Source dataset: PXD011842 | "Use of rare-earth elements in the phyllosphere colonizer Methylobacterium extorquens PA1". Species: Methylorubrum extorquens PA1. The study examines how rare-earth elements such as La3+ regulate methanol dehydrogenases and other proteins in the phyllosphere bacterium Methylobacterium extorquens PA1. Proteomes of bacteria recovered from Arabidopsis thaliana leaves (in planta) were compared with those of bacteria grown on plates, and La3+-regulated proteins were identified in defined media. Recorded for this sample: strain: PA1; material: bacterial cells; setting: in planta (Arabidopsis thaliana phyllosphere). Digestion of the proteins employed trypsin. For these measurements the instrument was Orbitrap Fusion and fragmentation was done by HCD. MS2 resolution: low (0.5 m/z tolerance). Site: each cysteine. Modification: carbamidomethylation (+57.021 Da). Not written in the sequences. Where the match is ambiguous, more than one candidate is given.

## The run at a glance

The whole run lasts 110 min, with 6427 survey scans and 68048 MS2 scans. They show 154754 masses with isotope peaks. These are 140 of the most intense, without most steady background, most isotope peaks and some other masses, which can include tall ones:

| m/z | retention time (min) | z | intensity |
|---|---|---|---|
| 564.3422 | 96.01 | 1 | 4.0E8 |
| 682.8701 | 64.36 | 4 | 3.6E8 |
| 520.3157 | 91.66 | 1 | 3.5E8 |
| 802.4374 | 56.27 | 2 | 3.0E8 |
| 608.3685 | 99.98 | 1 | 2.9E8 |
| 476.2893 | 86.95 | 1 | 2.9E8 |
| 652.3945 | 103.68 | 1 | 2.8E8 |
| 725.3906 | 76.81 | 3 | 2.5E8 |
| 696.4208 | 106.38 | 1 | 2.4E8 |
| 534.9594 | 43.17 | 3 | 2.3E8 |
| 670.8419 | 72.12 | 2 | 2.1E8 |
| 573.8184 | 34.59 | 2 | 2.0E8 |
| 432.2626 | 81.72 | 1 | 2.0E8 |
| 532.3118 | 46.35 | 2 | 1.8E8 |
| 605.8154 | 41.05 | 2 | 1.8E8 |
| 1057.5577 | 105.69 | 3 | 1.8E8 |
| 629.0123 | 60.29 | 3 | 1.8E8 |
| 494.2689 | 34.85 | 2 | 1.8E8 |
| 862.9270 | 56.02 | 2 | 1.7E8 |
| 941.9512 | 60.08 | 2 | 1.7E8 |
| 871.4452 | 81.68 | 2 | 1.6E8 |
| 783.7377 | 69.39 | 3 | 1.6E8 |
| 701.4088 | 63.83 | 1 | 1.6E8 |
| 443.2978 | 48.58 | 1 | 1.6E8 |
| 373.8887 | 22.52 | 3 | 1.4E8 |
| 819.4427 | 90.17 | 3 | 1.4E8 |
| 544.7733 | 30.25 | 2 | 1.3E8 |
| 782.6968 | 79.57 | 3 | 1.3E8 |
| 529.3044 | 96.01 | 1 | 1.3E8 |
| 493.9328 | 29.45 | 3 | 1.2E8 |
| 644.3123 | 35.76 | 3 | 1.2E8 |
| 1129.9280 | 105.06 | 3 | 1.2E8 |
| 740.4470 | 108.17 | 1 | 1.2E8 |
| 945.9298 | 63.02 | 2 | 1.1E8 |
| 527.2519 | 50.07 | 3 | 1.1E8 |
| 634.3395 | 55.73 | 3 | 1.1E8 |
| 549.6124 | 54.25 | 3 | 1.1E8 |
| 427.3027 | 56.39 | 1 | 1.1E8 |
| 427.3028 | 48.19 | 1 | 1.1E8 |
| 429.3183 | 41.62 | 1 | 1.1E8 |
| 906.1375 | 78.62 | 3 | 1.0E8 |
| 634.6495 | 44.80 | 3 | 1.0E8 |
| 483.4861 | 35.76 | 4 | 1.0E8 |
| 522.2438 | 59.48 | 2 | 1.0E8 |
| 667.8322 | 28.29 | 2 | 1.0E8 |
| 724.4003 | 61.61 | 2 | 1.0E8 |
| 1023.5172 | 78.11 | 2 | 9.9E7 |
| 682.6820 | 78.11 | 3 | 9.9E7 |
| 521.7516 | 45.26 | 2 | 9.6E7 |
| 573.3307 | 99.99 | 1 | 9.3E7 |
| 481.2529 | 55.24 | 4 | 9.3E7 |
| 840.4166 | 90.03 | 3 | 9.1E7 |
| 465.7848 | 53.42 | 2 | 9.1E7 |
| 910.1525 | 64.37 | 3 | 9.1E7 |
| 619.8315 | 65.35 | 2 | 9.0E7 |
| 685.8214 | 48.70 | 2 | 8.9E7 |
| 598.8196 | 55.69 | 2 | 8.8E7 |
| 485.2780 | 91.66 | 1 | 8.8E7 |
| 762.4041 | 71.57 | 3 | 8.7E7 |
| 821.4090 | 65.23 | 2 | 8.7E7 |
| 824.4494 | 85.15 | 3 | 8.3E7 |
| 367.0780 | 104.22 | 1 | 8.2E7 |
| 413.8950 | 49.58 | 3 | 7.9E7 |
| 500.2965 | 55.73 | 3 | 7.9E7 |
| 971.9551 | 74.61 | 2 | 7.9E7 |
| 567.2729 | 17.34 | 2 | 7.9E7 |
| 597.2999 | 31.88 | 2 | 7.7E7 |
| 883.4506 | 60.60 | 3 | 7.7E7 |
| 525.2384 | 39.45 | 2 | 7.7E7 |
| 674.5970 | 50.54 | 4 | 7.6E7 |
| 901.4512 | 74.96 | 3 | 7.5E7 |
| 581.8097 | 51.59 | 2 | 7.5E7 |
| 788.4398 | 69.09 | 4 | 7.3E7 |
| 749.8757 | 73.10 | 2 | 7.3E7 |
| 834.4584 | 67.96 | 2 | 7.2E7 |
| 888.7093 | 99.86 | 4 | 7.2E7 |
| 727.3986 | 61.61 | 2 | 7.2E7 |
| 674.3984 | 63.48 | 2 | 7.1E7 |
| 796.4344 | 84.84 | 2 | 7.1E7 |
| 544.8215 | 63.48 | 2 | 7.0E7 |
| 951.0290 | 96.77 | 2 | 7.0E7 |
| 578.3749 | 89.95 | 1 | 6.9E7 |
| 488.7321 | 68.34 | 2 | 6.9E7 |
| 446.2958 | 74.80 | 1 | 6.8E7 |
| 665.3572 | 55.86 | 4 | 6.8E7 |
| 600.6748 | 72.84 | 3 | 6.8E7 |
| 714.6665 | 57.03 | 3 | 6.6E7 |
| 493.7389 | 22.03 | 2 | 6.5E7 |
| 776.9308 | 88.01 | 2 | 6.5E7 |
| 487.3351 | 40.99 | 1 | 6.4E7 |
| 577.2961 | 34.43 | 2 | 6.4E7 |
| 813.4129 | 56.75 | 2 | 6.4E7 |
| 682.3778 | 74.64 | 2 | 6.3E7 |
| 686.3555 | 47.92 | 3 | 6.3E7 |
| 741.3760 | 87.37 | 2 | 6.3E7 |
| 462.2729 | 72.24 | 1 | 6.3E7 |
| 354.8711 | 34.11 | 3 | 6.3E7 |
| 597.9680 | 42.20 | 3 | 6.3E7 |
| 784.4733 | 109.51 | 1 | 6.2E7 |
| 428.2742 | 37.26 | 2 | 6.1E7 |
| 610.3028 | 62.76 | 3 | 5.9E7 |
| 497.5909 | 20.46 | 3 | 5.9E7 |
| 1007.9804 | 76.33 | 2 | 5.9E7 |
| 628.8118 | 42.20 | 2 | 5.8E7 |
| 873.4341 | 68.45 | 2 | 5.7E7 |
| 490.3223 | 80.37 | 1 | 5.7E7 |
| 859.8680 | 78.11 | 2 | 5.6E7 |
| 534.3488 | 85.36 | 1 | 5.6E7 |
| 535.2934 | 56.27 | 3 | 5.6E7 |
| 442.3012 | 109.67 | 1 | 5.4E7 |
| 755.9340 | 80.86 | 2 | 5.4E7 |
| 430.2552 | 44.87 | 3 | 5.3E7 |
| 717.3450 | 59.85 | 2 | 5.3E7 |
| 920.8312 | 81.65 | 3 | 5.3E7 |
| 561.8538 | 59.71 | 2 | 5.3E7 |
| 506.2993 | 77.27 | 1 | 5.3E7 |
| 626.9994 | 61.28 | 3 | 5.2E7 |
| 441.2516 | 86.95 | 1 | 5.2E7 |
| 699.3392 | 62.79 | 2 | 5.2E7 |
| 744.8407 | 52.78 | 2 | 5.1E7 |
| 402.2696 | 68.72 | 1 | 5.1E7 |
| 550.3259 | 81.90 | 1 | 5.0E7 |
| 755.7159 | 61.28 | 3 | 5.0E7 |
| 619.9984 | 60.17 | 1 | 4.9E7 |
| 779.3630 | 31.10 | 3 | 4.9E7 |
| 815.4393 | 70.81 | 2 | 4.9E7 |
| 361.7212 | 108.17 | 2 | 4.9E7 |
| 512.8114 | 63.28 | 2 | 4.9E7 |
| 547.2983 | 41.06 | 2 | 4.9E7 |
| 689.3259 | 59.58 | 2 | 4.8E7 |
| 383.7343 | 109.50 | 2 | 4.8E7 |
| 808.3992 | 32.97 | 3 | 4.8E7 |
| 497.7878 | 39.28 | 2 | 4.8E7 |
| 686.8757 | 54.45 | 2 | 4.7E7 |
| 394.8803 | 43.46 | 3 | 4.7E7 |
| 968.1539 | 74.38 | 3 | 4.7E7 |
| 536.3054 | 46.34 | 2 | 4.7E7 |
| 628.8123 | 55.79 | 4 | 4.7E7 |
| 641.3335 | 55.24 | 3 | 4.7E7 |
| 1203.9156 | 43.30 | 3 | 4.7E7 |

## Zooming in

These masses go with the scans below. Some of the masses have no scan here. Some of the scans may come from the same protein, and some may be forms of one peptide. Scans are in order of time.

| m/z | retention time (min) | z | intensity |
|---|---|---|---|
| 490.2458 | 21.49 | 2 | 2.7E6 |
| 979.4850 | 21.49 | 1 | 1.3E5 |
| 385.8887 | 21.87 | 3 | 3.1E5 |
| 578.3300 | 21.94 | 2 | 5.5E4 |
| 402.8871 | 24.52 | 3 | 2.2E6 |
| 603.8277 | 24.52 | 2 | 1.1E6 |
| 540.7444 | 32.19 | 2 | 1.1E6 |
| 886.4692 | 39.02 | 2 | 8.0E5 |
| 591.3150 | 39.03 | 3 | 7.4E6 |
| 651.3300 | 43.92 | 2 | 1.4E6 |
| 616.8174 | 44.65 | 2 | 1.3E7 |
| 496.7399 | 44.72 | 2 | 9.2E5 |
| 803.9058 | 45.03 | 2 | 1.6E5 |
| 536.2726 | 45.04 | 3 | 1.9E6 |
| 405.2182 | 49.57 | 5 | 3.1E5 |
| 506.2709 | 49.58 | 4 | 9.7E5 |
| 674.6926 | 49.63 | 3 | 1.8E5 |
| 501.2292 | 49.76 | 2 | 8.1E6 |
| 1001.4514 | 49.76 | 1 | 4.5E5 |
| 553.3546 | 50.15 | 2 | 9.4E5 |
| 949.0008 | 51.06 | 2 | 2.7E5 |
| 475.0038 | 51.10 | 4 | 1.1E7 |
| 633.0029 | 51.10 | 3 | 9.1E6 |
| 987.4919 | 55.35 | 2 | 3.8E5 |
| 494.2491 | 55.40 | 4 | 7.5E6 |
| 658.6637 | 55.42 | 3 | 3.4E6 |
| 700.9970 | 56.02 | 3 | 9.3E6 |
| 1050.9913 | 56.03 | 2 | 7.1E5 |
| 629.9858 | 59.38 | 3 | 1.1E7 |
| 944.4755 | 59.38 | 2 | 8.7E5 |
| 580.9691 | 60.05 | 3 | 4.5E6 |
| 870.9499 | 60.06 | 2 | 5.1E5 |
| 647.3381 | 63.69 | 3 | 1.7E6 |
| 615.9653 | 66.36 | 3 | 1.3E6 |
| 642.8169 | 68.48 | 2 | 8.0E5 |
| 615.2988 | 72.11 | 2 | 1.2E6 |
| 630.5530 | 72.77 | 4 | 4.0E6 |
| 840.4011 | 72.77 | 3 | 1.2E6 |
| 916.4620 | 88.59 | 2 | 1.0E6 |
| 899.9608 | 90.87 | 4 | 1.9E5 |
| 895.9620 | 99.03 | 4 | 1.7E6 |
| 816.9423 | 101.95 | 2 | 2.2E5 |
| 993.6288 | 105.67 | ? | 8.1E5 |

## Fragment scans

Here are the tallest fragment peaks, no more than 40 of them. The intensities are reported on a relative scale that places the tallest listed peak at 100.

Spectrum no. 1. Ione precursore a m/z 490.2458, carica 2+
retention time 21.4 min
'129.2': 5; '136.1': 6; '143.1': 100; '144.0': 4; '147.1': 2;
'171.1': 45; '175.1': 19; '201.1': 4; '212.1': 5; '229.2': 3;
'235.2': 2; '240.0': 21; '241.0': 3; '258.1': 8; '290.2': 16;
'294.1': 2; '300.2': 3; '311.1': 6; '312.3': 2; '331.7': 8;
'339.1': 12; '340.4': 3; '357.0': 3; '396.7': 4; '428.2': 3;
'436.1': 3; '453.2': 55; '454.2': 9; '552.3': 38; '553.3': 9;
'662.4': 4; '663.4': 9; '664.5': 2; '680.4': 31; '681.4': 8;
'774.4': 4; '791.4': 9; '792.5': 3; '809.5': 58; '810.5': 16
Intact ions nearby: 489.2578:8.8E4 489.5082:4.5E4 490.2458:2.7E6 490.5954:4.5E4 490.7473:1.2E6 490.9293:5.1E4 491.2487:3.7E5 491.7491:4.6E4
Annotated peaks: 175.1 -> y1 +R, 290.2 -> y2 +D, 453.2 -> y3 +Y, 552.3 -> y4 +V, 680.4 -> y5 +Q, 809.5 -> y6 +E, 171.1 -> b2 +AV, 300.2 -> b3 +E, 428.2 -> b4 +Q, 436.1 -> y3-NH3, 663.4 -> y5-NH3, 331.7 -> y5-H2O++, 791.4 -> y6-H2O, 143.1 -> a2, 136.1 -> immonium Y, 454.2 -> y3 M+1, 553.3 -> y4 M+1, 664.5 -> y5-NH3 M+1, 681.4 -> y5 M+1, 792.5 -> y6-H2O M+1, 810.5 -> y6 M+1
Candidate: AVEQVYDR
Confidence: confident, 99%

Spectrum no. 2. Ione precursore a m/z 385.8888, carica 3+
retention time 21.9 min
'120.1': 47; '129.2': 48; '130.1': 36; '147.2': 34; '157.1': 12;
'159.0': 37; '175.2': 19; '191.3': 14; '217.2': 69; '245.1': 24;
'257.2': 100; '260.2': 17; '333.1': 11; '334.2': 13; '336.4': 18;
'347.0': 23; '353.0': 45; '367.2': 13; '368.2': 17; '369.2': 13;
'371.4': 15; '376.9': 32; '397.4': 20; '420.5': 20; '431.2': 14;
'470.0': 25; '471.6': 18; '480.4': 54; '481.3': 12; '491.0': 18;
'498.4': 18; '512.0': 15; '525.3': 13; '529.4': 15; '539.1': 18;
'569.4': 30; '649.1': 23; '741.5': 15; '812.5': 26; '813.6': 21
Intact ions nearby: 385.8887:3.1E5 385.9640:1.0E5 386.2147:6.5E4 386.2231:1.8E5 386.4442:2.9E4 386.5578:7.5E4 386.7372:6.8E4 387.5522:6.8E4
Annotated peaks: 147.2 -> y1 +K, 260.2 -> y2 +I, 397.4 -> y3 +H, 498.4 -> y4 +T, 741.5 -> y6 +DK, 812.5 -> y7 +A, 480.4 -> y8++ +F, 353.0 -> y9+++ +P, 129.2 -> y1-H2O, 371.4 -> y6++ or b7-H2O++, 120.1 -> immonium F
Candidate: VPFADKTHIK
Confidence: confident, 99%

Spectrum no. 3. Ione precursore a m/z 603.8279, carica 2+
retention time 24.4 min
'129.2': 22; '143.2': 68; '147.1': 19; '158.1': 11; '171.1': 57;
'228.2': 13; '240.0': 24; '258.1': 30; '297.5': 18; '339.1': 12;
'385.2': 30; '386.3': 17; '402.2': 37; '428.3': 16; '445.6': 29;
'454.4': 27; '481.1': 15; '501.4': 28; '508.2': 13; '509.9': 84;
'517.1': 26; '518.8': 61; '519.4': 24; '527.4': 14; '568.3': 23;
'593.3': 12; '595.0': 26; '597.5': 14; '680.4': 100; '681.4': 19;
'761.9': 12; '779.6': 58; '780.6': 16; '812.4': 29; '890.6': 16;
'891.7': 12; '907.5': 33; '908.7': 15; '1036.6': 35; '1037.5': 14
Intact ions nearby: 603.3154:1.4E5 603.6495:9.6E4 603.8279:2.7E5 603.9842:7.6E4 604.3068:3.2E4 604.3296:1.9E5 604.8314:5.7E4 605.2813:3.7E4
Relative to scan 1, this peptide measures about 227.16 Da heavier. The peaks in common include that scan's b2 and b4. Moved by the same mass: that scan's b3 to 527.4 (b5 here), y1 to 402.2 (y3 here), y3 to 680.4 (y5 here), y4 to 779.6 (y6 here), y5 to 907.5 (y7 here).
Annotated peaks: 147.1 -> y1 +K, 402.2 -> y3 +RV, 680.4 -> y5 +YD, 779.6 -> y6 +V, 907.5 -> y7 +Q, 454.4 -> y7++, 1036.6 -> y8 +E, 518.8 -> y8++, 568.3 -> y9++ +V, 171.1 -> b2 +AV, 428.3 -> b4 +EQ, 527.4 -> b5 +V, 129.2 -> y1-H2O, 228.2 -> y2-H2O, 143.2 -> a2, 595.0 -> p-H2O++, 681.4 -> y5 M+1, 780.6 -> y6 M+1, 1037.5 -> y8 M+1
Candidate: AVEQVYDRVK
Confidence: confident, 99%

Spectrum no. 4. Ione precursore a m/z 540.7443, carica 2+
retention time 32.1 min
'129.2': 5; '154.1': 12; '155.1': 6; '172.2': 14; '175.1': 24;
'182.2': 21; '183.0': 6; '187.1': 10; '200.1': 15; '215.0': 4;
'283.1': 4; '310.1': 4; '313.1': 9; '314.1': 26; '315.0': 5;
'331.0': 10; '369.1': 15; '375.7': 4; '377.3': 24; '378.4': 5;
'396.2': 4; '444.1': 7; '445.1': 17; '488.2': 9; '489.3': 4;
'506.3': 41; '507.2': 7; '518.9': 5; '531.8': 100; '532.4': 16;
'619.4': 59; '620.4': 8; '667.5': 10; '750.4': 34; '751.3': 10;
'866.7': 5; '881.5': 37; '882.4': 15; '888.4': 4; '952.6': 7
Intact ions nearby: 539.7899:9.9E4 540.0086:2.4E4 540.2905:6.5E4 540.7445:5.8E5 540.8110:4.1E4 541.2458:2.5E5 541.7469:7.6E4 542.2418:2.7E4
Annotated peaks: 175.1 -> y1 +R, 377.3 -> y3 +SD, 506.3 -> y4 +E, 619.4 -> y5 +L, 750.4 -> y6 +M, 375.7 -> y6++, 881.5 -> y7 +M, 952.6 -> y8 +A, 200.1 -> b2 +QA, 182.2 -> b2-H2O, 313.1 -> b3-H2O, 314.1 -> b3-NH3, 888.4 -> b8-H2O, 172.2 -> a2, 531.8 -> p-H2O++, 378.4 -> y3 M+1, 507.2 -> y4 M+1, 620.4 -> y5 M+1, 751.3 -> y6 M+1, 882.4 -> y7 M+1
Candidate: QAMMLESDR
Confidence: confident, 99%

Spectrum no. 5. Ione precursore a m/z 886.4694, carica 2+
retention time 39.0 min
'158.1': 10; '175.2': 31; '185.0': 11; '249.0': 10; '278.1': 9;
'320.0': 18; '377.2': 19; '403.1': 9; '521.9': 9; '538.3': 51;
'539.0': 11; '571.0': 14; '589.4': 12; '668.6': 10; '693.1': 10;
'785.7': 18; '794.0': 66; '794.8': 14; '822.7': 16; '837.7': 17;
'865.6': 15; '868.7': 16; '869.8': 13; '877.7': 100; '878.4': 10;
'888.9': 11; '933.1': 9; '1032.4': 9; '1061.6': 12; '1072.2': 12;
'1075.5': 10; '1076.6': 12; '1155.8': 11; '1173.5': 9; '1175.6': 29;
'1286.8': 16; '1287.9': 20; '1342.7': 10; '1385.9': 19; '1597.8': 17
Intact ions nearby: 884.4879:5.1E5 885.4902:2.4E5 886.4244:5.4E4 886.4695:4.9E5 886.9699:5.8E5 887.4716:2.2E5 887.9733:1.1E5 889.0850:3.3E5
Annotated peaks: 175.2 -> y1 +R, 403.1 -> y3 +VE, 589.4 -> y5 +SV, 1075.5 -> y9, 538.3 -> y9++, 794.0 -> y14++, 822.7 -> y15++ +G, 1597.8 -> b16, 1286.8 -> y11-NH3, 1385.9 -> y12-NH3, 693.1 -> y12-H2O++, 158.1 -> a3 or y1-NH3, 877.7 -> p-H2O++, 878.4 -> p-NH3++
Candidate: AGGAIVIDNSRESVVER
Confidence: probable, 90%

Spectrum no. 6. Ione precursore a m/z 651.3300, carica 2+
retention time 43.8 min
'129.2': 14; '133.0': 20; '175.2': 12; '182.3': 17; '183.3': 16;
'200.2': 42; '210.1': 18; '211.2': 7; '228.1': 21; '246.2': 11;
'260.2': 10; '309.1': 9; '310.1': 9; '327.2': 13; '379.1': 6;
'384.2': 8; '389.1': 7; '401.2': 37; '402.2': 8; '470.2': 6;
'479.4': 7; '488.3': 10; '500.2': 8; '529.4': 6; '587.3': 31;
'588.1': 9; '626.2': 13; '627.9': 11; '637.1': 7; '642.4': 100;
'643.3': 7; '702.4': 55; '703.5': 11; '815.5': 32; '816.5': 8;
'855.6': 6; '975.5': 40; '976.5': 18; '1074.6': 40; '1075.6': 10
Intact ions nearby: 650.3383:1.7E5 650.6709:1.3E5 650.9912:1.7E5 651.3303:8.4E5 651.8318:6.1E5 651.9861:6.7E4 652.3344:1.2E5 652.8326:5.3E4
Annotated peaks: 175.2 -> y1 +R, 401.2 -> y3 +PE, 500.2 -> y4 +V, 587.3 -> y5 +S, 702.4 -> y6 +D, 815.5 -> y7 +I, 975.5 -> y8 +C, 488.3 -> y8++, 1074.6 -> y9 +V, 228.1 -> b2 +QV, 327.2 -> b3 +V, 384.2 -> y3-NH3, 479.4 -> y8-H2O++, 210.1 -> b2-H2O, 309.1 -> b3-H2O, 470.2 -> b4-NH3, 200.2 -> a2, 642.4 -> p-H2O++, 402.2 -> y3 M+1, 588.1 -> y5 M+1, 703.5 -> y6 M+1, 816.5 -> y7 M+1, 976.5 -> y8 M+1, 1075.6 -> y9 M+1
Candidate: QVVCIDSVPER
Confidence: confident, 99%

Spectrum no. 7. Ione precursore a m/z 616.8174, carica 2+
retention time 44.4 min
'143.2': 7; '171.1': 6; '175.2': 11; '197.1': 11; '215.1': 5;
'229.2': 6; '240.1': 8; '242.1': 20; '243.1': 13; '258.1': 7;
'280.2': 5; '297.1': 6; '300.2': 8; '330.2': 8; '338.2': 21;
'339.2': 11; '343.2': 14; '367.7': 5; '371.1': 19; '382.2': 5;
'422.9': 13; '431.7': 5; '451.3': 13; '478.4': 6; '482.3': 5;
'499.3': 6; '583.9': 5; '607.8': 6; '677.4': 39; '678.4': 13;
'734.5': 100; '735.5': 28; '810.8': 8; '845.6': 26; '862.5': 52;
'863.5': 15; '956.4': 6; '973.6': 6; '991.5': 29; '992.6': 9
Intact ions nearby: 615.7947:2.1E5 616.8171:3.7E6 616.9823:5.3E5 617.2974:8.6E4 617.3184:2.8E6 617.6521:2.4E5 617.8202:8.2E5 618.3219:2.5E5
Annotated peaks: 175.2 -> y1 +R, 338.2 -> y2 +Y, 451.3 -> y3 +L, 677.4 -> y5 +PE, 734.5 -> y6 +G, 367.7 -> y6++, 862.5 -> y7 +Q, 431.7 -> y7++, 991.5 -> y8 +E, 242.1 -> b3 +AGL, 371.1 -> b4 +E, 499.3 -> b5 +Q, 330.2 -> y5-H2O++, 422.9 -> y7-H2O++, 973.6 -> y8-H2O, 482.3 -> b5-NH3, 343.2 -> a4, 607.8 -> p-H2O++, 678.4 -> y5 M+1, 735.5 -> y6 M+1, 863.5 -> y7 M+1, 992.6 -> y8 M+1
Candidate: AGLEQGPELYR
Confidence: confident, 99%

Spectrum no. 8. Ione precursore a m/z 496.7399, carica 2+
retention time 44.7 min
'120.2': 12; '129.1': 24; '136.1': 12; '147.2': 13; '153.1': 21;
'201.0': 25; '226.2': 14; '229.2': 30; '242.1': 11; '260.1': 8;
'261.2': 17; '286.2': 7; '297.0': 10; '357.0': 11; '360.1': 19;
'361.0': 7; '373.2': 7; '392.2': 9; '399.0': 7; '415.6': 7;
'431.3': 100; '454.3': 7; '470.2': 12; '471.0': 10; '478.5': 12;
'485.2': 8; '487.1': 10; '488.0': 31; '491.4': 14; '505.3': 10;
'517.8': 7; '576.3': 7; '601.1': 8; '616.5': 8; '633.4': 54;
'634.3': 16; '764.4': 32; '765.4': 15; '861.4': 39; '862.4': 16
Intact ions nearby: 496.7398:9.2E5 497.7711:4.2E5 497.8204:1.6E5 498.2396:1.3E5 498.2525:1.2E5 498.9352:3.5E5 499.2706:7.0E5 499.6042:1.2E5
Annotated peaks: 147.2 -> y1 +K, 261.2 -> y2 +N, 392.2 -> y3 +M, 505.3 -> y4 +L, 576.3 -> y5 +A, 633.4 -> y6 +G, 764.4 -> y7 +M, 861.4 -> y8 +P, 431.3 -> y8++, 229.2 -> b2 +MP, 360.1 -> b3 +M, 129.1 -> y1-H2O, 616.5 -> y6-NH3, 470.2 -> b5-H2O, 201.0 -> a2, 488.0 -> p-H2O++, 634.3 -> y6 M+1, 765.4 -> y7 M+1, 862.4 -> y8 M+1
Candidate: MPMGALMNK
Confidence: confident, 99%

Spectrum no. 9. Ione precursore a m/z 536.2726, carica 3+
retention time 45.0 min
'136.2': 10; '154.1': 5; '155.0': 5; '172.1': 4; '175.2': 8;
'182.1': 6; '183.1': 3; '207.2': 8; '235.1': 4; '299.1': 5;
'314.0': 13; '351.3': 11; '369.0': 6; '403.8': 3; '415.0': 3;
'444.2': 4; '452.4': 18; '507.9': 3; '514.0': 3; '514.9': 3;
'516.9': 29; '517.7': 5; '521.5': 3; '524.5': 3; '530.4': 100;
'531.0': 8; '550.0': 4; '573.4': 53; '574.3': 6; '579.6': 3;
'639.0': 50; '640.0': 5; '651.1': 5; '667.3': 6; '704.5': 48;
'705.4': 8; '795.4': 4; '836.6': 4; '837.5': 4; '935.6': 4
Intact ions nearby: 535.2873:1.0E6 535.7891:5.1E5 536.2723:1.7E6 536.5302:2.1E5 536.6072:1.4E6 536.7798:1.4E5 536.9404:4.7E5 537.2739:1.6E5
Annotated peaks: 175.2 -> y1 +R, 351.3 -> y6++, 452.4 -> y8++ +SD, 516.9 -> y9++ +E, 573.4 -> y10++ +L, 639.0 -> y11++ +M, 704.5 -> y12++ +M, 182.1 -> b2-H2O, 314.0 -> b3-NH3, 444.2 -> b4-H2O, 172.1 -> a2, 530.4 -> p-H2O+++
Candidate: QAMMLESDRASVLR
Confidence: probable, 90%

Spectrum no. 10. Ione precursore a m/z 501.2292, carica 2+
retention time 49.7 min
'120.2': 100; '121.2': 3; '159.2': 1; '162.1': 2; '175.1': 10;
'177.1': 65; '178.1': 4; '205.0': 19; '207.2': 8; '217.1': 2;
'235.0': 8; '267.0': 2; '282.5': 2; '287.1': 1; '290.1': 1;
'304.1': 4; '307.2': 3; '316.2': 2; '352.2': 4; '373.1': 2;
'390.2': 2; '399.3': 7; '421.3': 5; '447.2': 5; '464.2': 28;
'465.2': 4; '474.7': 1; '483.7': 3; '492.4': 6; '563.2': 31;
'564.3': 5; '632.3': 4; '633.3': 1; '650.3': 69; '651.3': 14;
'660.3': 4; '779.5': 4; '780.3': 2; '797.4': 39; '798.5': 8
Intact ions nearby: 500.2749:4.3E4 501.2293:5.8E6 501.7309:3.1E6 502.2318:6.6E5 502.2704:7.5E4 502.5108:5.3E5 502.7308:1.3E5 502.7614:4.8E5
Annotated peaks: 175.1 -> y1 +R, 304.1 -> y2 +E, 464.2 -> y3 +C, 563.2 -> y4 +V, 650.3 -> y5 +S, 797.4 -> y6 +F, 399.3 -> y6++, 205.0 -> b2 +GF, 352.2 -> b3 +F, 287.1 -> y2-NH3, 447.2 -> y3-NH3, 632.3 -> y5-H2O, 779.5 -> y6-H2O, 390.2 -> y6-H2O++, 421.3 -> b4-H2O, 177.1 -> a2, 120.2 -> immonium F, 465.2 -> y3 M+1, 564.3 -> y4 M+1, 651.3 -> y5 M+1, 798.5 -> y6 M+1
Candidate: GFFSVCER
Confidence: confident, 99%

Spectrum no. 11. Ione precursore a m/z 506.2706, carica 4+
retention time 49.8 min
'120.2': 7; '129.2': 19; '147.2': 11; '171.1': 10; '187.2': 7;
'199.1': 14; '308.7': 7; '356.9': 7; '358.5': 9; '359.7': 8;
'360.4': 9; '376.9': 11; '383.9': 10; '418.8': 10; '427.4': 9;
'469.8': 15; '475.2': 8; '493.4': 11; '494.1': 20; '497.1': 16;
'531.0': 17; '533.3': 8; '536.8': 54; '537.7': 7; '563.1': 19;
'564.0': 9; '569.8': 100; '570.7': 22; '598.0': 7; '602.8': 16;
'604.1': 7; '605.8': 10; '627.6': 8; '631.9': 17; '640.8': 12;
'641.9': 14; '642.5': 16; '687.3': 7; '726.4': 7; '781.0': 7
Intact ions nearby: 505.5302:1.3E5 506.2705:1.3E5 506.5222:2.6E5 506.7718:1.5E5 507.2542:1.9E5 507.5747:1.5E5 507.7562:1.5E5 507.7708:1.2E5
Annotated peaks: 147.2 -> y1 +K, 187.2 -> y3++ +PE, 376.9 -> y7++, 427.4 -> y8++ +T, 605.8 -> y11++ +NEL, 536.8 -> y14+++ +ERL, 569.8 -> y15+++ +V, 602.8 -> y16+++ +V, 631.9 -> y17+++ +S, 129.2 -> y1-H2O, 199.1 -> b2-H2O
Candidate: ESVVERLNELTHGKGPEK
Confidence: probable, 90%

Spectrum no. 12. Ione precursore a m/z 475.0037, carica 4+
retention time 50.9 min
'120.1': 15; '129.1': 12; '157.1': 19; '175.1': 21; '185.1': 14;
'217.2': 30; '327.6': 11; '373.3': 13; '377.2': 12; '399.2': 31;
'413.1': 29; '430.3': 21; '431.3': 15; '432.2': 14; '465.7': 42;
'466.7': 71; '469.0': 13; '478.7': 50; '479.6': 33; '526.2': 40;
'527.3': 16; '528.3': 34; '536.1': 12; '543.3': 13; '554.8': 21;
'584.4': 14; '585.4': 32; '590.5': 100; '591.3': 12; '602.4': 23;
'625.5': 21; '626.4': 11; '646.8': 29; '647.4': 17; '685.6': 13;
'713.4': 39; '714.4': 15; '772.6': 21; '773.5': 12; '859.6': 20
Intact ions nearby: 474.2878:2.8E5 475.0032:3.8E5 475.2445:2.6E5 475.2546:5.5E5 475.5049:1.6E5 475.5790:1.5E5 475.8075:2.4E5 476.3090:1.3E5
Annotated peaks: 175.1 -> y1 +R, 413.1 -> y3 +TH, 526.2 -> y4 +I, 625.5 -> y5 +V, 772.6 -> y6 +F, 859.6 -> y7 +S, 430.3 -> y7++, 478.7 -> y8++ +P, 536.1 -> y9++ +D, 685.6 -> y12++ +GQI, 399.2 -> b3 +RIE, 528.3 -> b4 +E, 585.4 -> b5 +G, 713.4 -> b6 +Q, 129.1 -> a1, 120.1 -> immonium F, 527.3 -> y4 M+1, 626.4 -> y5 M+1, 714.4 -> b6 M+1, 773.5 -> y6 M+1
Candidate: RIEEGQIDPSFVITHR
Confidence: confident, 99%

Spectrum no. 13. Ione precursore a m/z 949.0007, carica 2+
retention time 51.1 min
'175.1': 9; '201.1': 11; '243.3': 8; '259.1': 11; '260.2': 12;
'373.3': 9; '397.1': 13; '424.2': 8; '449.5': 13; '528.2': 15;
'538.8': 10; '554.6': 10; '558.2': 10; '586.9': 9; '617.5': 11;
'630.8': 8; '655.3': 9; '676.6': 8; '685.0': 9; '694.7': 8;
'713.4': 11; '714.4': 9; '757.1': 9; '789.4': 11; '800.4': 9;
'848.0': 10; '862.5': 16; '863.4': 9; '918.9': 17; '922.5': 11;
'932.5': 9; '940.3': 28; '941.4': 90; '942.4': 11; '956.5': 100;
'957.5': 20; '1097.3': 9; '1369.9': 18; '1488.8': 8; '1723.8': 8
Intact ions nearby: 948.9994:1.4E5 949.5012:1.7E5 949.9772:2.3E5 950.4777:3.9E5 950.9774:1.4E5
The same neutral mass as scan 12, at another charge and at about the same time. The peaks in common include that scan's b4, b6 and y1.
Annotated peaks: 175.1 -> y1 +R, 956.5 -> y8, 1369.9 -> y12, 528.2 -> b4, 713.4 -> b6 +GQ, 941.4 -> b8 +ID, 676.6 -> y12-H2O++, 1723.8 -> y15-NH3, 940.3 -> p-H2O++, 942.4 -> b8 M+1, 957.5 -> y8 M+1
Candidate: RIEEGQIDPSFVITHR
Confidence: probable, 90%

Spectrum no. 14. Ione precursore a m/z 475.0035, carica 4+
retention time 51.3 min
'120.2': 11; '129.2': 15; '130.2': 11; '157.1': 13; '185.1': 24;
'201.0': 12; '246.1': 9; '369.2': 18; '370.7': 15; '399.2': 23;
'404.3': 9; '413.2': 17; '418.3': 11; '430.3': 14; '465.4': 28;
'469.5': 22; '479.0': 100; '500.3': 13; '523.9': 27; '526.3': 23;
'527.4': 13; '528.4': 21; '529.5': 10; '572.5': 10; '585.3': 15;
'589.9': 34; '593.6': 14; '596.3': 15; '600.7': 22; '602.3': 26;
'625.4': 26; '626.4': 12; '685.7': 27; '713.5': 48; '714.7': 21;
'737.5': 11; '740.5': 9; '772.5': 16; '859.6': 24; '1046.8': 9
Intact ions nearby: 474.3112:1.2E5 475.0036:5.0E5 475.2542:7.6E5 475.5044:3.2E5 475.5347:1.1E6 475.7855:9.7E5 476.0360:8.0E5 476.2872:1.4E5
Same precursor as scan 12 and at about the same time. Recurring here: scan 12's y3, y4, y5, y6, y7, y7++, y8++ and y12++.
Annotated peaks: 413.2 -> y3 +THR, 526.3 -> y4 +I, 625.4 -> y5 +V, 772.5 -> y6 +F, 859.6 -> y7 +S, 430.3 -> y7++, 479.0 -> y8++ +P, 685.7 -> y12++, 399.2 -> b3 +RIE, 528.4 -> b4 +E, 585.3 -> b5 +G, 713.5 -> b6 +Q, 129.2 -> a1, 500.3 -> a4 or y13+++, 120.2 -> immonium F, 529.5 -> b4 M+1, 626.4 -> y5 M+1, 714.7 -> b6 M+1
Candidate: RIEEGQIDPSFVITHR
Confidence: confident, 99%

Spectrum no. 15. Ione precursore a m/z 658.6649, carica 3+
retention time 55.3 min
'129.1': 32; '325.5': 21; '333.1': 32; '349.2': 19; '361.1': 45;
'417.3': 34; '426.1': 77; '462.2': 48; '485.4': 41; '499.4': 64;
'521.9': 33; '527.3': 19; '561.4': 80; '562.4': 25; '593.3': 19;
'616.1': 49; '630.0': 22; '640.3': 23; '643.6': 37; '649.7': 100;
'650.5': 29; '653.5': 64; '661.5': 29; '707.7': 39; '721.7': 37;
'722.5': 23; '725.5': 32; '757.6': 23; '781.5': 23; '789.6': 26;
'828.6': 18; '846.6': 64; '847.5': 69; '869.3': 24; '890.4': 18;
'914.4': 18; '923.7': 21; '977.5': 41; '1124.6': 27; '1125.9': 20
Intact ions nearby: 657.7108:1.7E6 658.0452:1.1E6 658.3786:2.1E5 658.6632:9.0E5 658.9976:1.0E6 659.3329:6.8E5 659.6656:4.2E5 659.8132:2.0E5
Annotated peaks: 333.1 -> y3 +TGR, 462.2 -> y4 +E, 561.4 -> y5 +V, 789.6 -> y7 +EV, 846.6 -> y8 +G, 977.5 -> y9 +M, 1124.6 -> y10 +F, 923.7 -> y17++, 616.1 -> y17+++, 527.3 -> b5, 361.1 -> b7++ +GH, 426.1 -> b8++ +E, 499.4 -> b9++ +F, 593.3 -> b11++ +MG, 707.7 -> b13++ +EV, 828.6 -> y8-H2O or y15-H2O++, 562.4 -> y5 M+1
Candidate: KGDILGHEFMGEVVETGR
Confidence: confident, 99%

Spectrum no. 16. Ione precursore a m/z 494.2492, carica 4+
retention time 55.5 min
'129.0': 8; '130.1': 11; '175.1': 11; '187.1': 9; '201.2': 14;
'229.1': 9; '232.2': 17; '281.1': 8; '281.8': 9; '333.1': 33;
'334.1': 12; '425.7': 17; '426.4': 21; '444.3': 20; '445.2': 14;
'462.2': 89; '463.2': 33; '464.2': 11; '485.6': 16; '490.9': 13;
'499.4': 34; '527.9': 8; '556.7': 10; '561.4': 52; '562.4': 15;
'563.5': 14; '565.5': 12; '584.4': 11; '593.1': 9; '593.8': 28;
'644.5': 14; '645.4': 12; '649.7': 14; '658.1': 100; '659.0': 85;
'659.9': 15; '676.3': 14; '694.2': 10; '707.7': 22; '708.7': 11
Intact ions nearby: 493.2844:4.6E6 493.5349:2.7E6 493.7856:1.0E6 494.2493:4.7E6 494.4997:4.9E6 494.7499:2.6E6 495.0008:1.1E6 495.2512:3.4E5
The same neutral mass as scan 15, in a different charge state and at about the same time. Recurring here: scan 15's b8++, b9++, b13++, y3, y4 and y5.
Annotated peaks: 175.1 -> y1 +R, 232.2 -> y2 +G, 333.1 -> y3 +T, 462.2 -> y4 +E, 561.4 -> y5 +V, 425.7 -> b8++, 499.4 -> b9++ +F, 658.1 -> b12++ +MGE, 707.7 -> b13++ +V, 444.3 -> y4-H2O, 584.4 -> b6 or b11-H2O++, 463.2 -> y4 M+1, 562.4 -> y5 M+1
Candidate: KGDILGHEFMGEVVETGR
Confidence: confident, 99%

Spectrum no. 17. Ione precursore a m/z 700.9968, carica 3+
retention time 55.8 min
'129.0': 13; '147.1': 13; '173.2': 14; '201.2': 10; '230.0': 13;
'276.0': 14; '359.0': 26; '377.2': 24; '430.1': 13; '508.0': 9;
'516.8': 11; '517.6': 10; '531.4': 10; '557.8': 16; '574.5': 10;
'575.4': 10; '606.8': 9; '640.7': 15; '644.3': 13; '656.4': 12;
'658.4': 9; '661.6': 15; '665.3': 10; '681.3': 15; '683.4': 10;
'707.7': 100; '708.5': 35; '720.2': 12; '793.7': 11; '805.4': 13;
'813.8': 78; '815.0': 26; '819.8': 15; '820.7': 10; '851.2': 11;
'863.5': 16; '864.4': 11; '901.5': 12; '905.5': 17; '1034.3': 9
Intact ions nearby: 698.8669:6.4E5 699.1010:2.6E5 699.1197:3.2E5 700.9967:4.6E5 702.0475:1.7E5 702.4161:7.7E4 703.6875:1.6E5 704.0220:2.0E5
Annotated peaks: 147.1 -> y1 +K, 707.7 -> y12++, 813.8 -> y14++ +PD, 276.0 -> b2 +CD, 377.2 -> b3 +T, 129.0 -> y1-H2O, 359.0 -> b3-H2O or y9+++
Candidate: CDTVPDPEIEDDRDAIIK
Confidence: probable, 90%

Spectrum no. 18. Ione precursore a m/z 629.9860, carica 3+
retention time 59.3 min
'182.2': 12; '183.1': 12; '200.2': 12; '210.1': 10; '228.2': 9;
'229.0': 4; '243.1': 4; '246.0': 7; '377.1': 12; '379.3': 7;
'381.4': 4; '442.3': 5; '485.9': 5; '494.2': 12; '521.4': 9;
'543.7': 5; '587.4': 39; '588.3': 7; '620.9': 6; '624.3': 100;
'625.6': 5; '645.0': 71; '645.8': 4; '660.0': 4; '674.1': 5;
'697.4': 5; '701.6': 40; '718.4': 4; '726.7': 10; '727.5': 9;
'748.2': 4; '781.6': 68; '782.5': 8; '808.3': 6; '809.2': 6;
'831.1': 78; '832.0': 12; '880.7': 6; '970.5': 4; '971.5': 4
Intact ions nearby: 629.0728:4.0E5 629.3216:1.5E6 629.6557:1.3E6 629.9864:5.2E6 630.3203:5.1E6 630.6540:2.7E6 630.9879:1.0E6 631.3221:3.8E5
Annotated peaks: 246.0 -> y2 +AR, 377.1 -> y3 +M, 494.2 -> y8++, 543.7 -> y9++ +V, 587.4 -> y10++ +S, 645.0 -> y11++ +D, 701.6 -> y12++ +I, 781.6 -> y13++ +C, 521.4 -> y13+++, 831.1 -> y14++ +V, 210.1 -> b2-H2O, 442.3 -> b8-H2O++, 200.2 -> a2, 228.2 -> b2 or y2-H2O, 624.3 -> p-H2O+++
Candidate: QVVCIDSVPERLDMAR
Confidence: confident, 99%

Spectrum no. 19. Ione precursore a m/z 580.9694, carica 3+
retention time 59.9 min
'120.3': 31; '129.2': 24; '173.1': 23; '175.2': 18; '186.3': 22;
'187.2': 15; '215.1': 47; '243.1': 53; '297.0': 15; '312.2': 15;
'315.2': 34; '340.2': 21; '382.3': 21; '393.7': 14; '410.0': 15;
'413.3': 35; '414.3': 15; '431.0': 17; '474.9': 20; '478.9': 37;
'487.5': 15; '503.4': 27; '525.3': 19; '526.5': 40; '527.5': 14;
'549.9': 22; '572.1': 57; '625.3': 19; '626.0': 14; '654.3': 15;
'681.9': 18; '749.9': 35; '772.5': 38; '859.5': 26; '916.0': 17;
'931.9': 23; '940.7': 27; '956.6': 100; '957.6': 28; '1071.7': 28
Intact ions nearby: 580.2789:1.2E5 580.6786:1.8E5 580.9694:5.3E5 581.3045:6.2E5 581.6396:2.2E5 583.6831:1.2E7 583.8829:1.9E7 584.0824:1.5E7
Relative to scan 14, this peptide measures about 156.10 Da lighter. The peaks in common include scan 14's y3, y4, y5, y6, y7 and y8++. Moved by the same mass: that scan's b3 to 243.1 (b2 here).
Annotated peaks: 175.2 -> y1 +R, 312.2 -> y2 +H, 413.3 -> y3 +T, 526.5 -> y4 +I, 625.3 -> y5 +V, 772.5 -> y6 +F, 859.5 -> y7 +S, 956.6 -> y8 +P, 478.9 -> y8++, 1071.7 -> y9 +D, 749.9 -> y13++, 243.1 -> b2 +IE, 549.9 -> b10-H2O++, 215.1 -> a2, 120.3 -> immonium F, 527.5 -> y4 M+1, 957.6 -> y8 M+1
Candidate: IEEGQIDPSFVITHR
Confidence: confident, 99%

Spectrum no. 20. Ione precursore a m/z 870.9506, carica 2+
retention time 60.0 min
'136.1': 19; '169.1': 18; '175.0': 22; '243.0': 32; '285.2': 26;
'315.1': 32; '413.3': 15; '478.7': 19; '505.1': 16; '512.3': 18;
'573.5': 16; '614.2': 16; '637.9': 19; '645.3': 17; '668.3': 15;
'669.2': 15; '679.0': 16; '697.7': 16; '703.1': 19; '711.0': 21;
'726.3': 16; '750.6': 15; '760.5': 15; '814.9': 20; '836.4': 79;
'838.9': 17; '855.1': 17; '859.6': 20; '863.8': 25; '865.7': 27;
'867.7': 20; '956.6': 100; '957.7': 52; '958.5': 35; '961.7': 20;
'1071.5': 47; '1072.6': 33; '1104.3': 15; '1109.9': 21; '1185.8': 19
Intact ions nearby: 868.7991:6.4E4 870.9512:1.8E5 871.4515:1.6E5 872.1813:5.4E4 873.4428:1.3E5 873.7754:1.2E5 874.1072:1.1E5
Same neutral mass as scan 19, in a different charge state and at about the same time. Recurring here: scan 19's b2, y1, y3, y7, y8, y8++ and y9.
Annotated peaks: 175.0 -> y1 +R, 413.3 -> y3 +TH, 859.6 -> y7, 956.6 -> y8 +P, 478.7 -> y8++, 1071.5 -> y9 +D, 243.0 -> b2 +IE, 957.7 -> y8 M+1, 1072.6 -> y9 M+1
Candidate: IEEGQIDPSFVITHR
Confidence: probable, 90%

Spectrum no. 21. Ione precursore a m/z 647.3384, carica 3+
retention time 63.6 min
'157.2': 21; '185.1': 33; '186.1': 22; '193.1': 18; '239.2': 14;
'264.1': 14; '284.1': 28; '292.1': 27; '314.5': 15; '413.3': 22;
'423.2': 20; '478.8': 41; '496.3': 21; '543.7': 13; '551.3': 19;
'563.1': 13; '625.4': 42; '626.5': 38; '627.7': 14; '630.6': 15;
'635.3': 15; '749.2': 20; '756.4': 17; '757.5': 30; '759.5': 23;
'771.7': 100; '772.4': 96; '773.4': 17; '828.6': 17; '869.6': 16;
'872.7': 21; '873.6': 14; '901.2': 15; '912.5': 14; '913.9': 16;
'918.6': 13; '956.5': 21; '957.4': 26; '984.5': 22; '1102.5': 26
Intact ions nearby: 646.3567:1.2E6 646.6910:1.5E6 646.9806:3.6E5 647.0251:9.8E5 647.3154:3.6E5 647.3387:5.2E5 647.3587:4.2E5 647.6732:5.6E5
Against scan 13, this peptide measures about 43.01 Da heavier. Shared peaks include scan 13's y8. Moved by the same mass: that scan's b6 to 756.4, b8 to 984.5.
Annotated peaks: 413.3 -> y3 +THR, 625.4 -> y5 +VI, 772.4 -> y6 +F, 956.5 -> y8 +PS, 478.8 -> y8++, 756.4 -> b6, 869.6 -> b7 +I, 984.5 -> b8 +D, 773.4 -> y6 M+1
Candidate: [Carbamyl]-RIEEGQIDPSFVITHR
Confidence: possible, 55%

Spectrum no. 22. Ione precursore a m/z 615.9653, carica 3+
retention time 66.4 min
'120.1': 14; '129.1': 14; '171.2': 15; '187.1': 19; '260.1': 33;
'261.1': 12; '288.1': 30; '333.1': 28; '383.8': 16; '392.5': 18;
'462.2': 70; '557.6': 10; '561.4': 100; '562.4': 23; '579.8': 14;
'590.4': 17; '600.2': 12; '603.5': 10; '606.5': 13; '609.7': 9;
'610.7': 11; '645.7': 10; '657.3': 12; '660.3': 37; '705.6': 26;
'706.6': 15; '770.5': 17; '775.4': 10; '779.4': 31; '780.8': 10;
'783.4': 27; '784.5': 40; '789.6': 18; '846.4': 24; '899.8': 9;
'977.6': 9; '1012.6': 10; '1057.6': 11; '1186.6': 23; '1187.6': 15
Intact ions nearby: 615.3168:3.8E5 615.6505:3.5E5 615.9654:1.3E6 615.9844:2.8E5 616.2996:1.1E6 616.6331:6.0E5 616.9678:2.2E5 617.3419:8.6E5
Relative to scan 16, this peptide measures about 128.09 Da lighter. Recurring here: that scan's y3, y4 and y5.
Annotated peaks: 333.1 -> y3 +TGR, 462.2 -> y4 +E, 561.4 -> y5 +V, 660.3 -> y6 +V, 789.6 -> y7 +E, 846.4 -> y8 +G, 977.6 -> y9 +M, 780.8 -> y14++, 1057.6 -> b10, 1186.6 -> b11 +E, 120.1 -> immonium F, 562.4 -> y5 M+1, 1187.6 -> b11 M+1
Candidate: GDILGHEFMGEVVETGR
Confidence: confident, 98%

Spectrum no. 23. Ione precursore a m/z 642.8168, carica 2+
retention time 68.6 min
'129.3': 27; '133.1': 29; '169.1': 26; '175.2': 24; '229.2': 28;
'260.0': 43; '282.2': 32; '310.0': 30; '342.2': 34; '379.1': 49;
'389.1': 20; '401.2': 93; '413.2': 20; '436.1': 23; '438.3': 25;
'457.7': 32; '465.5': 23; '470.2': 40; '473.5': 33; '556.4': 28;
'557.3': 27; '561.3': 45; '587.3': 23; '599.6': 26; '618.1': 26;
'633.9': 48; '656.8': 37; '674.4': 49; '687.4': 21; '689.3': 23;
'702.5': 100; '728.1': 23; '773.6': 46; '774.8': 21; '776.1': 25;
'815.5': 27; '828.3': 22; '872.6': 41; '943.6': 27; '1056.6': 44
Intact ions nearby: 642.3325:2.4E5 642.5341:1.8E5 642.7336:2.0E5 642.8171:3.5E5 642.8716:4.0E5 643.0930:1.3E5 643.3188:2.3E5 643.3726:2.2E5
Relative to scan 6, the neutral mass is about 17.03 Da lighter. The peaks in common include that scan's y1, y3, y5, y6 and y7. Shifted by that mass: that scan's b3 to 310.0.
Annotated peaks: 175.2 -> y1 +R, 401.2 -> y3 +PE, 587.3 -> y5 +SV, 702.5 -> y6 +D, 815.5 -> y7 +I, 310.0 -> b3 +[Gln->pyro-Glu]-QVV, 470.2 -> b4 +C, 282.2 -> a3, 633.9 -> p-H2O++
Candidate: [Gln->pyro-Glu]-QVVCIDSVPER
Confidence: confident, 99%

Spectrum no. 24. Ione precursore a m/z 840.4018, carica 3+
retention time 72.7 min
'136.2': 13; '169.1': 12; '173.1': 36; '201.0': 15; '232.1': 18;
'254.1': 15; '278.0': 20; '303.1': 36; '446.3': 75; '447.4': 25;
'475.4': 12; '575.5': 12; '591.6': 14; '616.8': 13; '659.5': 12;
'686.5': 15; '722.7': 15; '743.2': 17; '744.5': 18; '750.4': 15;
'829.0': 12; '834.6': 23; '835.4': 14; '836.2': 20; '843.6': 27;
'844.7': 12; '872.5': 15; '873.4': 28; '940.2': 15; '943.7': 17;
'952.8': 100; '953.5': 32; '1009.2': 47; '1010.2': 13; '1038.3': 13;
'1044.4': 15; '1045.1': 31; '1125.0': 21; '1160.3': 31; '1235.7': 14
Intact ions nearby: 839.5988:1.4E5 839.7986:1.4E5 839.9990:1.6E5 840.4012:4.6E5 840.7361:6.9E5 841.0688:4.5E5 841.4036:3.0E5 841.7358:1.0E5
Annotated peaks: 278.0 -> y2 +MK, 446.3 -> y4 +PA, 686.5 -> y11++, 743.2 -> y12++ +L, 872.5 -> y15++ +GSD, 952.8 -> y16++ +C, 1009.2 -> y17++ +I, 1044.4 -> y18++ +A, 1125.0 -> y19++ +C, 1160.3 -> y20++ +A, 201.0 -> b2 +VT, 254.1 -> b3-H2O, 173.1 -> a2, 843.6 -> y7 or y14++, 834.6 -> p-H2O+++, 136.2 -> immonium Y, 447.4 -> y4 M+1
Candidate: VTACAICGSDLHLYDHFIPAMK
Confidence: confident, 99%

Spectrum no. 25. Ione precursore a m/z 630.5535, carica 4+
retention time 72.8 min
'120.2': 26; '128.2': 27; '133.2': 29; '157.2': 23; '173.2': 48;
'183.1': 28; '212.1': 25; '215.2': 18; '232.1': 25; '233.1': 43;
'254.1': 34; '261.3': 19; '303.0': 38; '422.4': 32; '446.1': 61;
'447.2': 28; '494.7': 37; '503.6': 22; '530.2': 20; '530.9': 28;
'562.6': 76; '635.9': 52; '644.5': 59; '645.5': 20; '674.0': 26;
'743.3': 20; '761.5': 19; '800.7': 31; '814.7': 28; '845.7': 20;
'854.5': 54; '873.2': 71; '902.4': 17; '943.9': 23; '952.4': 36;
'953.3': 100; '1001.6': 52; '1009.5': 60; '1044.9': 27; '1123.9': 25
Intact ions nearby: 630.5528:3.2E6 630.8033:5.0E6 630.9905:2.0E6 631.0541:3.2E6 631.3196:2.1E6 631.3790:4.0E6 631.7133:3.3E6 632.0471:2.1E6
Same neutral mass as scan 24, in a different charge state and at about the same time. The peaks in common include scan 24's y4, y12++, y16++ and y18++.
Annotated peaks: 446.1 -> y4, 422.4 -> y7++ +HFI, 743.3 -> y12++, 800.7 -> y13++ +D, 952.4 -> y16++ +CGS, 1044.9 -> y18++ +AI, 183.1 -> b2-H2O, 254.1 -> b3-H2O, 902.4 -> b9-H2O, 173.2 -> a2, 943.9 -> y16-NH3++ or y16-H2O++, 120.2 -> immonium F
Candidate: VTACAICGSDLHLYDHFIPAMK
Confidence: probable, 90%

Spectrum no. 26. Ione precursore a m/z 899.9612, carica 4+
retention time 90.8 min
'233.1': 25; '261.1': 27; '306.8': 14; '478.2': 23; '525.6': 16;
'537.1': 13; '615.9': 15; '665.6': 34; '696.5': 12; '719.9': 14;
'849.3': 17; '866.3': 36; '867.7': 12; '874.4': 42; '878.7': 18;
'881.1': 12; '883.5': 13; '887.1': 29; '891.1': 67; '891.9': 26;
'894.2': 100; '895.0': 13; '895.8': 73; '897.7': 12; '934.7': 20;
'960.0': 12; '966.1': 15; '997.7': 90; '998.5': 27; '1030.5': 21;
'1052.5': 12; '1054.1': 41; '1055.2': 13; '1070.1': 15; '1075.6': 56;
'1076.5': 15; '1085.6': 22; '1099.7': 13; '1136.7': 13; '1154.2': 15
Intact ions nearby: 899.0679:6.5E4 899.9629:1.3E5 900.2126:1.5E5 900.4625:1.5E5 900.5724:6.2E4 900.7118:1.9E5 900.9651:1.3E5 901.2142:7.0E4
Annotated peaks: 1136.7 -> y10, 997.7 -> y19++, 665.6 -> y19+++, 1054.1 -> y20++ +I, 1154.2 -> y22++ +LS, 934.7 -> y27+++, 1075.6 -> y30+++ +YVC, 537.1 -> b4, 525.6 -> b8++, 233.1 -> a2, 261.1 -> y2 or b2, 895.8 -> p-H2O++++
Candidate: EMIYVCRPAGILSIPGVYGGLVDKMPM[Oxidation]GALMNK
Confidence: unlikely, 35%
Competing matches: EMIYVCRPAGILSIPGVYGGLVDKMPMGALM[Oxidation]NK, unlikely, 25%; EMIYVCRPAGILSIPGVYGGLVDKM[Oxidation]PMGALMNK, unlikely, 25%

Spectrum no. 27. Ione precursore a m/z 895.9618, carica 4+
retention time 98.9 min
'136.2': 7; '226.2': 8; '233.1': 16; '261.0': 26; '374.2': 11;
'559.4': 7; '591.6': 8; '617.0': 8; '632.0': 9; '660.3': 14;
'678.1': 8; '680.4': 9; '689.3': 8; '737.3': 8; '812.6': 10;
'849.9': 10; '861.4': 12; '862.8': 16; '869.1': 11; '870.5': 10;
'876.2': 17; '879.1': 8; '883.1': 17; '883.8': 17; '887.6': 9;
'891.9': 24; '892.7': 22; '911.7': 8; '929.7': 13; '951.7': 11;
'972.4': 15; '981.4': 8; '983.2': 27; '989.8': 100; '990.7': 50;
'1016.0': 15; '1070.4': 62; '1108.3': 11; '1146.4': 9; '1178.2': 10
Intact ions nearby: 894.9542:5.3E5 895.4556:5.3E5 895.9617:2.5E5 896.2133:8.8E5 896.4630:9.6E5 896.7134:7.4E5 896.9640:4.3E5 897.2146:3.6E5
Annotated peaks: 861.4 -> y8, 862.8 -> y16++, 989.8 -> y19++ +PGV, 660.3 -> y19+++, 1146.4 -> y22++ +LSI, 559.4 -> y5-NH3, 870.5 -> b16-H2O++, 233.1 -> a2, 261.0 -> b2 or y2, 374.2 -> b3 or y3-H2O, 136.2 -> immonium Y
Candidate: EMIYVCRPAGILSIPGVYGGLVDKMPMGALMNK
Confidence: probable, 90%

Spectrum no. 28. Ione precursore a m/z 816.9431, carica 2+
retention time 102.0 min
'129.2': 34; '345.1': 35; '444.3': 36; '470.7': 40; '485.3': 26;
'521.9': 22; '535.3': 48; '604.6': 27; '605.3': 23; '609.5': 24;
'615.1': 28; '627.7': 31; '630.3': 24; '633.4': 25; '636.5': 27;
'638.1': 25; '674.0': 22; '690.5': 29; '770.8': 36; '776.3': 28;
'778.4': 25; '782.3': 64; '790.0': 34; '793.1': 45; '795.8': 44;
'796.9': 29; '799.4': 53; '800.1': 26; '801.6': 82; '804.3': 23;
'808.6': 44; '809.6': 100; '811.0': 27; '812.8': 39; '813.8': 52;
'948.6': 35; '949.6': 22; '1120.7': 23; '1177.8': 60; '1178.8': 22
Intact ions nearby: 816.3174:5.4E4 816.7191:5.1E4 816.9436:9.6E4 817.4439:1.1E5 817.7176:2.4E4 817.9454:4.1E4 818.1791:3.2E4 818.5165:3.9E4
Annotated peaks: 345.1 -> y3 +LGR, 444.3 -> y4 +V, 801.6 -> y7 +PLF, 948.6 -> y8 +F, 1120.7 -> y10 +GD, 1177.8 -> y11 +G, 129.2 -> a2, 485.3 -> a6, 804.3 -> a9, 949.6 -> y8 M+1, 1178.8 -> y11 M+1
Candidate: GVLGEGGDFPLFVLGR
Confidence: probable, 90%

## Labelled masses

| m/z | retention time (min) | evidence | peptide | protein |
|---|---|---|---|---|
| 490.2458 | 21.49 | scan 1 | AVEQVYDR | Putative zink-containing alcohol dehydrogenase (A0A2N9AS35) |
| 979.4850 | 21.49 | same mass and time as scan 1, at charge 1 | AVEQVYDR | Putative zink-containing alcohol dehydrogenase (A0A2N9AS35) |
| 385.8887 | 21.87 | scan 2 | VPFADKTHIK | Putative zink-containing alcohol dehydrogenase (A0A2N9AS35) |
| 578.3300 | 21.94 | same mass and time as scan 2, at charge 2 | VPFADKTHIK | Putative zink-containing alcohol dehydrogenase (A0A2N9AS35) |
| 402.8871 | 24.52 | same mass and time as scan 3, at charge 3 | AVEQVYDRVK | Putative zink-containing alcohol dehydrogenase (A0A2N9AS35) |
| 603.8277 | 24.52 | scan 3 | AVEQVYDRVK | Putative zink-containing alcohol dehydrogenase (A0A2N9AS35) |
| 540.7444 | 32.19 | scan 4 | QAMMLESDR | Putative zink-containing alcohol dehydrogenase (A0A2N9AS35) |
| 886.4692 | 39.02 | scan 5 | AGGAIVIDNSRESVVER | Putative zink-containing alcohol dehydrogenase (A0A2N9AS35) |
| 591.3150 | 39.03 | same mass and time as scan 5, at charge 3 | AGGAIVIDNSRESVVER | Putative zink-containing alcohol dehydrogenase (A0A2N9AS35) |
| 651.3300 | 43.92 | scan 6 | QVVCIDSVPER | Putative zink-containing alcohol dehydrogenase (A0A2N9AS35) |
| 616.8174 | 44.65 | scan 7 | AGLEQGPELYR | Putative zink-containing alcohol dehydrogenase (A0A2N9AS35) |
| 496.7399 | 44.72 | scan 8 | MPMGALMNK | Putative zink-containing alcohol dehydrogenase (A0A2N9AS35) |
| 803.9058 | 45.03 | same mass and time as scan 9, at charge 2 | QAMMLESDRASVLR | Putative zink-containing alcohol dehydrogenase (A0A2N9AS35) |
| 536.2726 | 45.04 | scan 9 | QAMMLESDRASVLR | Putative zink-containing alcohol dehydrogenase (A0A2N9AS35) |
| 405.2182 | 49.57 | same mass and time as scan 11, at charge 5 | ESVVERLNELTHGKGPEK | Putative zink-containing alcohol dehydrogenase (A0A2N9AS35) |
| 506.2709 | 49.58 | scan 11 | ESVVERLNELTHGKGPEK | Putative zink-containing alcohol dehydrogenase (A0A2N9AS35) |
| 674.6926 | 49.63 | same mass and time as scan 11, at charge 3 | ESVVERLNELTHGKGPEK | Putative zink-containing alcohol dehydrogenase (A0A2N9AS35) |
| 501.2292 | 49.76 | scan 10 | GFFSVCER | Putative zink-containing alcohol dehydrogenase (A0A2N9AS35) |
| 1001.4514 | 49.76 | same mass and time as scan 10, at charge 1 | GFFSVCER | Putative zink-containing alcohol dehydrogenase (A0A2N9AS35) |
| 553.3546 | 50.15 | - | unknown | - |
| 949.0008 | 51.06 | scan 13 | RIEEGQIDPSFVITHR | Putative zink-containing alcohol dehydrogenase (A0A2N9AS35) |
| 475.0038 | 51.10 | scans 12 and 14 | RIEEGQIDPSFVITHR | Putative zink-containing alcohol dehydrogenase (A0A2N9AS35) |
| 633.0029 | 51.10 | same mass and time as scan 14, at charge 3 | RIEEGQIDPSFVITHR | Putative zink-containing alcohol dehydrogenase (A0A2N9AS35) |
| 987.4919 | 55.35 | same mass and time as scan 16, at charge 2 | KGDILGHEFMGEVVETGR | Putative zink-containing alcohol dehydrogenase (A0A2N9AS35) |
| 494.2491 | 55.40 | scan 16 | KGDILGHEFMGEVVETGR | Putative zink-containing alcohol dehydrogenase (A0A2N9AS35) |
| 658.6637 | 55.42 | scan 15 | KGDILGHEFMGEVVETGR | Putative zink-containing alcohol dehydrogenase (A0A2N9AS35) |
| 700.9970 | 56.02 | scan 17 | CDTVPDPEIEDDRDAIIK | Putative zink-containing alcohol dehydrogenase (A0A2N9AS35) |
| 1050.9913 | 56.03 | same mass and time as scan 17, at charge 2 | CDTVPDPEIEDDRDAIIK | Putative zink-containing alcohol dehydrogenase (A0A2N9AS35) |
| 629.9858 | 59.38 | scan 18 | QVVCIDSVPERLDMAR | Putative zink-containing alcohol dehydrogenase (A0A2N9AS35) |
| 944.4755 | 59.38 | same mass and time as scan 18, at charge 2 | QVVCIDSVPERLDMAR | Putative zink-containing alcohol dehydrogenase (A0A2N9AS35) |
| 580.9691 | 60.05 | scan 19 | IEEGQIDPSFVITHR | Putative zink-containing alcohol dehydrogenase (A0A2N9AS35) |
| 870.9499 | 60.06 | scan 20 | IEEGQIDPSFVITHR | Putative zink-containing alcohol dehydrogenase (A0A2N9AS35) |
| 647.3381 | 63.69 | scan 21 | [Carbamyl]-RIEEGQIDPSFVITHR (uncertain) | Putative zink-containing alcohol dehydrogenase (A0A2N9AS35), if the peptide is right |
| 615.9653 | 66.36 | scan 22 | GDILGHEFMGEVVETGR | Putative zink-containing alcohol dehydrogenase (A0A2N9AS35) |
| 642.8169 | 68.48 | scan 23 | [Gln->pyro-Glu]-QVVCIDSVPER | Putative zink-containing alcohol dehydrogenase (A0A2N9AS35) |
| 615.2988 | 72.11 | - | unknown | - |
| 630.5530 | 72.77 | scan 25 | VTACAICGSDLHLYDHFIPAMK | Putative zink-containing alcohol dehydrogenase (A0A2N9AS35) |
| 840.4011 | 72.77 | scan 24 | VTACAICGSDLHLYDHFIPAMK | Putative zink-containing alcohol dehydrogenase (A0A2N9AS35) |
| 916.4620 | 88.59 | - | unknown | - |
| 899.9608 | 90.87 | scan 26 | EMIYVCRPAGILSIPGVYGGLVDKMPM[Oxidation]GALMNK (site uncertain) | Putative zink-containing alcohol dehydrogenase (A0A2N9AS35) |
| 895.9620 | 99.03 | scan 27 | EMIYVCRPAGILSIPGVYGGLVDKMPMGALMNK | Putative zink-containing alcohol dehydrogenase (A0A2N9AS35) |
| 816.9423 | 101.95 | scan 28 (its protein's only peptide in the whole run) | GVLGEGGDFPLFVLGR | 3-keto-5-aminohexanoate cleavage protein (A0A2N9AVS6) (rests on one peptide) |
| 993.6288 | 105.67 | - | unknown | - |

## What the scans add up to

- Scans 1, 2, 3, 4, 5, 6, 7, 8, 9, 10, 11, 12, 13, 14, 15, 16, 17, 18, 19, 20, 22, 23, 24, 25, 26 and 27: 19 peptides of Putative zink-containing alcohol dehydrogenase (TK0001_3566, A0A2N9AS35, Methylorubrum extorquens). These scans cover residues 14-71, 100-107, 146-155, 213-257, 271-327 and 348-374 of its 390 residues. Scan 21 may belong here too.